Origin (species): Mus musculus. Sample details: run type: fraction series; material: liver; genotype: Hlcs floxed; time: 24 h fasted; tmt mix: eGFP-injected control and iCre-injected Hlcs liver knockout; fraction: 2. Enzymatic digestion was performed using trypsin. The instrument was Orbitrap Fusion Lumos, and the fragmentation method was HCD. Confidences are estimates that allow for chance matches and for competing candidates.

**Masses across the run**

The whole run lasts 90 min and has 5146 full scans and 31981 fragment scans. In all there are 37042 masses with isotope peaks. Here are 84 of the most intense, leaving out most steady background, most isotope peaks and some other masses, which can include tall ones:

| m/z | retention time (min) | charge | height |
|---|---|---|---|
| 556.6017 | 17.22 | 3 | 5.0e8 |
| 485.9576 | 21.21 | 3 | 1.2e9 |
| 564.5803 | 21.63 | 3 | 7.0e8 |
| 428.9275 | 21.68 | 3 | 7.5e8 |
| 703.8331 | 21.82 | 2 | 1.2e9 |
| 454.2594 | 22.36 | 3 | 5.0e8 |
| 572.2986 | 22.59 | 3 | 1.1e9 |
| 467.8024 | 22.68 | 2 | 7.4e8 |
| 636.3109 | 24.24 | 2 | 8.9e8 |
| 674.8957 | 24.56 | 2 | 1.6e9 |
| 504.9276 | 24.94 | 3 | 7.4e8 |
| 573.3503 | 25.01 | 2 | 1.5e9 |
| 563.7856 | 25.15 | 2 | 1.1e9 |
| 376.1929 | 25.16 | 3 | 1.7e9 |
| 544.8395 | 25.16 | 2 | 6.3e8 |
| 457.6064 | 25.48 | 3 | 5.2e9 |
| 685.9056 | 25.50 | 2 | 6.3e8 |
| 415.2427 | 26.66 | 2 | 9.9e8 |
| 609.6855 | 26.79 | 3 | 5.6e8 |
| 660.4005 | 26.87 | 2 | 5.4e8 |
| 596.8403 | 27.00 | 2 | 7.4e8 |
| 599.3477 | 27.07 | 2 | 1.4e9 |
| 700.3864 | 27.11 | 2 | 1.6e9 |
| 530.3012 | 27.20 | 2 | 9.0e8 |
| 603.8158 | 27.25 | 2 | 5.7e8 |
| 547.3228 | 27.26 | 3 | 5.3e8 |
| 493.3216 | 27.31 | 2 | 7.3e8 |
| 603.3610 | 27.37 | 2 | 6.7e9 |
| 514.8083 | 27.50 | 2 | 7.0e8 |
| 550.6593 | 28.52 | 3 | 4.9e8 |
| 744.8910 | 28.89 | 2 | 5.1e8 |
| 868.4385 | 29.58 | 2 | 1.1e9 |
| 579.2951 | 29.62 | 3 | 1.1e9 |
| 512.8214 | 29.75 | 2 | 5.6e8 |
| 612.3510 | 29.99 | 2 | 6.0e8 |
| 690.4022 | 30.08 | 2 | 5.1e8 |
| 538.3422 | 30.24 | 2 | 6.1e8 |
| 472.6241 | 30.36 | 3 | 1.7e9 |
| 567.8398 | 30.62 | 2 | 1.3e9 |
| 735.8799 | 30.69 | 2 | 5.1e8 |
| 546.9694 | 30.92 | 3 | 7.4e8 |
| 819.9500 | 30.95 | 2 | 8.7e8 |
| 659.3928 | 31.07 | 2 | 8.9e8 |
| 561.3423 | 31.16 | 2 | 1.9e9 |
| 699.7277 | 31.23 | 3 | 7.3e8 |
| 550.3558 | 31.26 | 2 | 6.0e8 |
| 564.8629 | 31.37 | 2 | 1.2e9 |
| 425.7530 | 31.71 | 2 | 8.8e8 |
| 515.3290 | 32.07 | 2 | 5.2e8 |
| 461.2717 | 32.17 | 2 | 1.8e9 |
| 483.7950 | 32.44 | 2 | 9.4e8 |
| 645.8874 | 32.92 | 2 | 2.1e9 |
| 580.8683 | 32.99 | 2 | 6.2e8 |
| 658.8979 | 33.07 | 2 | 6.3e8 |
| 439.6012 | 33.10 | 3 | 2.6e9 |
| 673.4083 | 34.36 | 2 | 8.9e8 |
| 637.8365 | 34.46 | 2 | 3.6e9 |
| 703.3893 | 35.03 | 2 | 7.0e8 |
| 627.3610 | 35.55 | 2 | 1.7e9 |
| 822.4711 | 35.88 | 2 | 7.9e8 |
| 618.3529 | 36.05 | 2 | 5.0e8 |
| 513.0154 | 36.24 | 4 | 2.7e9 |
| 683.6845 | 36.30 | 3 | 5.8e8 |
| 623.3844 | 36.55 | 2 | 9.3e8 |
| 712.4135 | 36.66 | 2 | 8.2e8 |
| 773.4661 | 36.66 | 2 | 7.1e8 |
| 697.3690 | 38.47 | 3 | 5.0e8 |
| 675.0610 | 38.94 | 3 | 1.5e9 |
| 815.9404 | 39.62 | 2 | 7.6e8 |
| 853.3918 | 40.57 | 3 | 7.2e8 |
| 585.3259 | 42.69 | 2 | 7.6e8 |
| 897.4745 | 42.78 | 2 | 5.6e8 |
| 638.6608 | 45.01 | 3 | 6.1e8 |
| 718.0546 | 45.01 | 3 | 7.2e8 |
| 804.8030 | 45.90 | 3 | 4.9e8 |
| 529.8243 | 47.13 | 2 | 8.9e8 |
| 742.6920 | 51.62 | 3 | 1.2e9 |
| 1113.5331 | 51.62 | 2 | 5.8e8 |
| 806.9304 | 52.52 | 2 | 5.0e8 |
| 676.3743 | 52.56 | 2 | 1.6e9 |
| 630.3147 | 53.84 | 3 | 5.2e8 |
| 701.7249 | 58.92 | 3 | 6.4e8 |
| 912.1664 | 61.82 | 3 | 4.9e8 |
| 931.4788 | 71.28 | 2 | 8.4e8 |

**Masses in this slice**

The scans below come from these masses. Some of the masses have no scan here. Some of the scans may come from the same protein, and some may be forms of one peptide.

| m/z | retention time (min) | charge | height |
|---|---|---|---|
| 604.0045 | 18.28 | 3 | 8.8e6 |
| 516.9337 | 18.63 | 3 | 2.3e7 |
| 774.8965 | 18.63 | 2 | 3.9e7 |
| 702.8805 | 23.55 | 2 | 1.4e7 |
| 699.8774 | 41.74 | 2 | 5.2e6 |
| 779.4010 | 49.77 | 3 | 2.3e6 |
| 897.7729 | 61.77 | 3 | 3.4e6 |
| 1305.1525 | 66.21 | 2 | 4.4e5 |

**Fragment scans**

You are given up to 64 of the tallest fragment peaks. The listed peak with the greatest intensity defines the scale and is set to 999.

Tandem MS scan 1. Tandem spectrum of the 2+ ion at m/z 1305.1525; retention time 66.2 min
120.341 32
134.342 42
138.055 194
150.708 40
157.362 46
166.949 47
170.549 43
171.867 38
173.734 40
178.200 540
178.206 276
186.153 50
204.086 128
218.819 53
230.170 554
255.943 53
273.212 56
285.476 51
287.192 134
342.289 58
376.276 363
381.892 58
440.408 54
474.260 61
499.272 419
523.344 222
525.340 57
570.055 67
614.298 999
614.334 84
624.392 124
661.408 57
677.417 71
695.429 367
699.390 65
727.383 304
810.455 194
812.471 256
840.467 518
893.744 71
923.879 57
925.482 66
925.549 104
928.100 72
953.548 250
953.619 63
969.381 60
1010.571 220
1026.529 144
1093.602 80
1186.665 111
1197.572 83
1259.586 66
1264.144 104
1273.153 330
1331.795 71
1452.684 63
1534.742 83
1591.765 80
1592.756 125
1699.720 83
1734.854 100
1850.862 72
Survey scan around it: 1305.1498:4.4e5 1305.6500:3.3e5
Possible peptides:
1) [TMT6plex]-GPDDLLLGM[Oxidation]FYDTDDATFK[TMT6plex] with an M+1 precursor - 0.99
Protein: CD302 antigen (Cd302, Q9DCG2)
Fragment matches: 376.28 y(1) +K[TMT6plex] | 523.34 y(2) +F | 624.39 y(3) +T | 695.43 y(4) +A | 810.46 y(5) +D | 925.48 y(6) +D | 1026.53 y(7) +T | 287.19 b(1) +[TMT6plex]-G | 499.27 b(3) +PD | 614.30 b(4) +D | 727.38 b(5) +L | 840.47 b(6) +L | 953.55 b(7) +L | 1010.57 b(8) +G | 677.42 y(4)-H2O | 1093.60 b(9)-CH4SO | 1734.85 b(14)-CH4SO | 699.39 a(5) | 812.47 a(6) | 230.17 whole tag

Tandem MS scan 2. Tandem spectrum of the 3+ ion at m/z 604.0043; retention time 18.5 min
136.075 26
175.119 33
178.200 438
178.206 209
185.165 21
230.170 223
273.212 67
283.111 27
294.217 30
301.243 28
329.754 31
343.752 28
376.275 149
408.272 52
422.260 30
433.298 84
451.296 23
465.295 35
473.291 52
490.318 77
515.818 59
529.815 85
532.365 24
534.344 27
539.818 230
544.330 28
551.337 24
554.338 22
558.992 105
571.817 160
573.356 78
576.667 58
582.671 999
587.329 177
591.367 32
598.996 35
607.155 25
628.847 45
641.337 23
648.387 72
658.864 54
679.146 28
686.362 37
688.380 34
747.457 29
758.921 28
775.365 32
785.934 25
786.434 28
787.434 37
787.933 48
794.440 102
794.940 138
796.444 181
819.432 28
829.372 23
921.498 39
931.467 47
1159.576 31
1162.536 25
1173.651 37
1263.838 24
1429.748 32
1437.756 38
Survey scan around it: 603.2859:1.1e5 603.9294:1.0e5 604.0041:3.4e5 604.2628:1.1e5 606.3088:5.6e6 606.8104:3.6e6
Possible peptides:
1) [TMT6plex]-K[TMT6plex]VENEDM[Oxidation]NK[TMT6plex] - 0.90
Protein: Septin-2 (Septin2, P42208)
Fragment matches: 376.28 y(1) +K[TMT6plex] | 490.32 y(2) +N | 294.22 b(1)²⁺ +[TMT6plex]-K[TMT6plex] | 343.75 b(2)²⁺ +V | 408.27 b(3)²⁺ +E | 465.30 b(4)²⁺ +N | 529.82 b(5)²⁺ +E | 1173.65 b(6) +D | 587.33 b(6)²⁺ | 473.29 y(2)-NH3 | 573.36 y(3)-CH4SO | 688.38 y(4)-CH4SO | 931.47 y(6)-CH4SO | 1159.58 y(8)-CH4SO | 582.67 precursor-CH4SO³⁺ | 230.17 whole tag

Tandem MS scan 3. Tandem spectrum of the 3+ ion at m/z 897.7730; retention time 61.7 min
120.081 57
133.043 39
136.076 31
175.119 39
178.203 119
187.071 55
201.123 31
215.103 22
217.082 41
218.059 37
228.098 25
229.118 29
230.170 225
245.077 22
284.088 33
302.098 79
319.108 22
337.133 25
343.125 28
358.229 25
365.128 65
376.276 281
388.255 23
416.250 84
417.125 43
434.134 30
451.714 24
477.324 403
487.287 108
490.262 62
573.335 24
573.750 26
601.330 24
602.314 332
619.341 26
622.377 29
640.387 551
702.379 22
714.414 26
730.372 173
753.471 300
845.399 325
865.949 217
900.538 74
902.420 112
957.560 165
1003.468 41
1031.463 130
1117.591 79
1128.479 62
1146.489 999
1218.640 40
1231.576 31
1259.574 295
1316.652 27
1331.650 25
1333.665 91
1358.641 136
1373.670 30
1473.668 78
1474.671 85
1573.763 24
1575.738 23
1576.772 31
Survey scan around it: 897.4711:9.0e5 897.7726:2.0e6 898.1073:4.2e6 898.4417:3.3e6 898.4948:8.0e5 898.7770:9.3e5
Possible peptides:
1) [TMT6plex]-WADQDGEDLVDTC[Carbamidomethyl]GFLYTK[TMT6plex] - 0.99
Protein: CD302 antigen (Cd302, Q9DCG2)
Fragment matches: 376.28 y(1) +K[TMT6plex] | 477.32 y(2) +T | 640.39 y(3) +Y | 753.47 y(4) +L | 900.54 y(5) +F | 957.56 y(6) +G | 1117.59 y(7) +C[Carbamidomethyl] | 1218.64 y(8) +T | 1333.67 y(9) +D | 416.25 b(1) +[TMT6plex]-W | 487.29 b(2) +A | 602.31 b(3) +D | 730.37 b(4) +Q | 845.40 b(5) +D | 902.42 b(6) +G | 1031.46 b(7) +E | 1146.49 b(8) +D | 1259.57 b(9) +L | 1358.64 b(10) +V | 1473.67 b(11) +D | 622.38 y(3)-H2O | 1128.48 b(8)-H2O | 388.26 a(1) | 702.38 a(4) | 1003.47 a(7) | 1231.58 a(9) | 187.07 AD internal | 201.12 DL-CO internal | 215.10 VD internal | 217.08 DT internal | 218.06 C[Carbamidomethyl]G internal | 229.12 DL internal | 245.08 ED internal | 284.09 DGE-H2O internal | 302.10 DGE internal | 319.11 TC[Carbamidomethyl]G internal | 365.13 C[Carbamidomethyl]GF internal | 417.13 DGED internal | 434.13 DTC[Carbamidomethyl]G internal | 120.08 imm(F) | 133.04 imm(C(cam)) | 136.08 imm(Y) | 230.17 whole tag | 1474.67 b(11)+i

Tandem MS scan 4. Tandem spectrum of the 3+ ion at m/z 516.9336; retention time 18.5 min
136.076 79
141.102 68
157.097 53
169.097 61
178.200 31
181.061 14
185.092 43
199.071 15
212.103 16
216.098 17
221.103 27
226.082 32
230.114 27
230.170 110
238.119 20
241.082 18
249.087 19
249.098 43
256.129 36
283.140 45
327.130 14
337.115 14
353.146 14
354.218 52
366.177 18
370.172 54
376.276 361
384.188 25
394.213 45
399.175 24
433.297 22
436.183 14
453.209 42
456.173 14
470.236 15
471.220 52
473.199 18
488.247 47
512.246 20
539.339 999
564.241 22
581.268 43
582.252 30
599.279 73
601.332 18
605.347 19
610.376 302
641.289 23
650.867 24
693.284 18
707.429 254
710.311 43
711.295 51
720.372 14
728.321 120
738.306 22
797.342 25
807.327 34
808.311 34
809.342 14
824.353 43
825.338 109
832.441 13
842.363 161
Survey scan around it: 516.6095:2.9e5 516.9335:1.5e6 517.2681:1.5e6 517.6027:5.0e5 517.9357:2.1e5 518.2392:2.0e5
Possible peptides:
1) SPANTQENPAYK[TMT6plex] - 0.99
Protein: Peroxisomal acyl-coenzyme A oxidase 2 (Acox2, Q9QXD1)
Fragment matches: 376.28 y(1) +K[TMT6plex] | 539.34 y(2) +Y | 610.38 y(3) +A | 707.43 y(4) +P | 354.22 y(4)²⁺ | 185.09 b(2) +SP | 256.13 b(3) +A | 370.17 b(4) +N | 471.22 b(5) +T | 599.28 b(6) +Q | 728.32 b(7) +E | 842.36 b(8) +N | 238.12 b(3)-H2O | 353.15 b(4)-NH3 | 453.21 b(5)-H2O | 581.27 b(6)-H2O | 582.25 b(6)-NH3 | 710.31 b(7)-H2O | 711.30 b(7)-NH3 | 824.35 b(8)-H2O | 825.34 b(8)-NH3 | 157.10 a(2) | 141.10 PA-CO internal | 169.10 PA internal | 212.10 NP internal | 216.10 NT internal | 230.11 TQ internal | 283.14 PAN internal | 384.19 PANT internal | 473.20 NTQE internal | 512.25 PANTQ internal | 641.29 PANTQE internal | 136.08 imm(Y) | 230.17 whole tag

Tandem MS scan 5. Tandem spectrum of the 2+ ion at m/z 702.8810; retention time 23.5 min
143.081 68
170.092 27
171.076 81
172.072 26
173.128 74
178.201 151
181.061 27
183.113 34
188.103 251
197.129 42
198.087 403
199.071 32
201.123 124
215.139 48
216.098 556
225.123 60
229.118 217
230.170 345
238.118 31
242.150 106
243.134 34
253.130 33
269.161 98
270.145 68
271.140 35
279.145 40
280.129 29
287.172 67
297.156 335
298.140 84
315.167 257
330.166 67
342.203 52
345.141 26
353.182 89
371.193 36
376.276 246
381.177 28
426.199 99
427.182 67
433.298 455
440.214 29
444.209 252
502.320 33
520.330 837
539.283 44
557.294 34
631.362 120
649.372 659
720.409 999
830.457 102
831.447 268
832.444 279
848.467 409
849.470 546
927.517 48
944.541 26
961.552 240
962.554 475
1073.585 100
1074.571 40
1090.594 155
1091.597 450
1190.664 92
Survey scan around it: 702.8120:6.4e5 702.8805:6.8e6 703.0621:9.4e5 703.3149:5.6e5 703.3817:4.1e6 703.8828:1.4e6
Possible peptides:
1) NTVELQAESGK[TMT6plex] - 0.99
Protein: Protein phosphatase 1G (Ppm1g, Q61074)
Fragment matches: 376.28 y(1) +K[TMT6plex] | 433.30 y(2) +G | 520.33 y(3) +S | 649.37 y(4) +E | 720.41 y(5) +A | 848.47 y(6) +Q | 961.55 y(7) +L | 1090.59 y(8) +E | 216.10 b(2) +NT | 315.17 b(3) +V | 444.21 b(4) +E | 557.29 b(5) +L | 502.32 y(3)-H2O | 631.36 y(4)-H2O | 830.46 y(6)-H2O | 831.45 y(6)-NH3 | 198.09 b(2)-H2O | 199.07 b(2)-NH3 | 297.16 b(3)-H2O | 298.14 b(3)-NH3 | 426.20 b(4)-H2O | 427.18 b(4)-NH3 | 539.28 b(5)-H2O | 188.10 a(2) | 287.17 a(3) | 173.13 TV-CO internal | 183.11 TV-H2O internal | 201.12 TV internal | 215.14 EL-CO internal | 225.12 EL-H2O internal | 229.12 VE internal | 242.15 LQ internal | 243.13 EL internal | 330.17 TVE internal | 342.20 VEL internal | 345.14 AESG internal | 353.18 ELQ-H2O internal | 371.19 ELQ internal | 230.17 whole tag | 832.44 y(6)-NH3+i

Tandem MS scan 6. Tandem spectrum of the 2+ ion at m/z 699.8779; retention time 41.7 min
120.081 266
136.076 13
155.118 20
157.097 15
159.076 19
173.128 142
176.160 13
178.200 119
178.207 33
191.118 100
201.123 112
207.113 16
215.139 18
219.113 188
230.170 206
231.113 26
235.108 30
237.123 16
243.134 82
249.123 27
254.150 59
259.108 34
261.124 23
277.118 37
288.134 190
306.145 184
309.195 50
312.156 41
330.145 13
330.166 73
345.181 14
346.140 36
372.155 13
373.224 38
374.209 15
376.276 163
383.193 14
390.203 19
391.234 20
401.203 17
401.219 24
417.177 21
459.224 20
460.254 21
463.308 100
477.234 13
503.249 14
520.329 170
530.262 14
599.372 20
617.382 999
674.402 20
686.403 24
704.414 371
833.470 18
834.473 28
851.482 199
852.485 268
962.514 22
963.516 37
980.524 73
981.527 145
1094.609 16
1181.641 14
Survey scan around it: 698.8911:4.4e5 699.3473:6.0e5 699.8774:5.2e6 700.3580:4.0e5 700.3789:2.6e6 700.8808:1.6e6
Possible peptides:
1) FASLEFSPGSK[TMT6plex] - 0.99
Protein: ER membrane protein complex subunit 1 (Emc1, Q8C7X2)
Fragment matches: 376.28 y(1) +K[TMT6plex] | 463.31 y(2) +S | 520.33 y(3) +G | 617.38 y(4) +P | 704.41 y(5) +S | 851.48 y(6) +F | 980.52 y(7) +E | 219.11 b(2) +FA | 306.15 b(3) +S | 599.37 y(4)-H2O | 686.40 y(5)-H2O | 833.47 y(6)-H2O | 962.51 y(7)-H2O | 288.13 b(3)-H2O | 401.22 b(4)-H2O | 530.26 b(5)-H2O | 191.12 a(2) | 159.08 AS internal | 173.13 SL-CO internal | 201.12 SL internal | 207.11 FS-CO internal | 215.14 LE-CO internal | 235.11 FS internal | 243.13 LE internal | 249.12 EF-CO internal | 259.11 EF-H2O internal | 277.12 EF internal | 312.16 SLE-H2O internal | 330.17 SLE internal | 390.20 LEF internal | 401.20 ASLE internal | 477.23 SLEF internal | 120.08 imm(F) | 230.17 whole tag

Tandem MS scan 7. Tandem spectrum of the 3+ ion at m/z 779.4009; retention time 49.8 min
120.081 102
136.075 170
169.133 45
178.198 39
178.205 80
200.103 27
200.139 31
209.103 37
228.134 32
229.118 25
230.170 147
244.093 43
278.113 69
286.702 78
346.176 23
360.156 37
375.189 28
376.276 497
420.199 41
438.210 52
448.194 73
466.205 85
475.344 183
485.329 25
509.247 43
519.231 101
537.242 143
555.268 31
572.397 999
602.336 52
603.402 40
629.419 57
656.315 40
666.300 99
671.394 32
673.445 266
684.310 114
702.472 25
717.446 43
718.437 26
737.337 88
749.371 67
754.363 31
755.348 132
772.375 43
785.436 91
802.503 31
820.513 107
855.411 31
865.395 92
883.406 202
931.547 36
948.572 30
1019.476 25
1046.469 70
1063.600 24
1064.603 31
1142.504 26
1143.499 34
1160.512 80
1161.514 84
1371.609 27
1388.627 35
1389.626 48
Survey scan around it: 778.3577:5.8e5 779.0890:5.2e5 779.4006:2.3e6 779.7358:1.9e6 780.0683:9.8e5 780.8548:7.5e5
Possible peptides:
1) EGAAHAFAQYNLDQFTPVK[TMT6plex] - 0.99
Protein: F-actin-capping protein subunit alpha-2 (Capza2, P47754)
Fragment matches: 376.28 y(1) +K[TMT6plex] | 475.34 y(2) +V | 572.40 y(3) +P | 286.70 y(3)²⁺ | 673.45 y(4) +T | 820.51 y(5) +F | 948.57 y(6) +Q | 1063.60 y(7) +D | 466.21 b(5) | 537.24 b(6) +A | 684.31 b(7) +F | 755.35 b(8) +A | 883.41 b(9) +Q | 1046.47 b(10) +Y | 1160.51 b(11) +N | 1388.63 b(13) +LD | 802.50 y(5)-H2O | 931.55 y(6)-NH3 | 448.19 b(5)-H2O | 519.23 b(6)-H2O | 666.30 b(7)-H2O | 737.34 b(8)-H2O | 865.40 b(9)-H2O | 1142.50 b(11)-H2O | 438.21 a(5) | 509.25 a(6) | 656.32 a(7) | 855.41 a(9) | 200.10 AQ internal | 200.14 NL-CO internal | 209.10 AH internal | 228.13 NL internal | 229.12 LD internal | 244.09 DQ internal | 278.11 YN internal | 346.18 FTP internal | 120.08 imm(F) | 136.08 imm(Y) | 230.17 whole tag | 1064.60 y(7)+i | 1143.50 b(11)-H2O+i | 1161.51 b(11)+i | 1389.63 b(13)+i

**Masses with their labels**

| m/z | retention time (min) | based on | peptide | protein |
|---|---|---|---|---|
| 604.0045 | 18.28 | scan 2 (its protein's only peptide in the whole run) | [TMT6plex]-K[TMT6plex]VENEDM[Oxidation]NK[TMT6plex] | Septin2 (rests on one peptide) |
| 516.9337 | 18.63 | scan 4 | SPANTQENPAYK[TMT6plex] | Acox2 |
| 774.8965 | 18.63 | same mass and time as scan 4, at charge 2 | SPANTQENPAYK[TMT6plex] | Acox2 |
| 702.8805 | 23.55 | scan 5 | NTVELQAESGK[TMT6plex] | Ppm1g |
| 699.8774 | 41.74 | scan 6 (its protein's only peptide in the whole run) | FASLEFSPGSK[TMT6plex] | Emc1 (rests on one peptide) |
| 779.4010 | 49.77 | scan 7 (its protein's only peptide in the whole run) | EGAAHAFAQYNLDQFTPVK[TMT6plex] | Capza2 (rests on one peptide) |
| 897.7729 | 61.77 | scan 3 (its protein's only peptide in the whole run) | [TMT6plex]-WADQDGEDLVDTC[Carbamidomethyl]GFLYTK[TMT6plex] | Cd302 (rests on one peptide) |
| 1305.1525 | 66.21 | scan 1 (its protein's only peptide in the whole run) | [TMT6plex]-GPDDLLLGM[Oxidation]FYDTDDATFK[TMT6plex] with an M+1 precursor | Cd302 (rests on one peptide) |

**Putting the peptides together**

- Scans 1 and 3: 2 peptides of CD302 antigen (Cd302, Q9DCG2). These scans cover residues 83-101 and 113-131 of its 228 residues.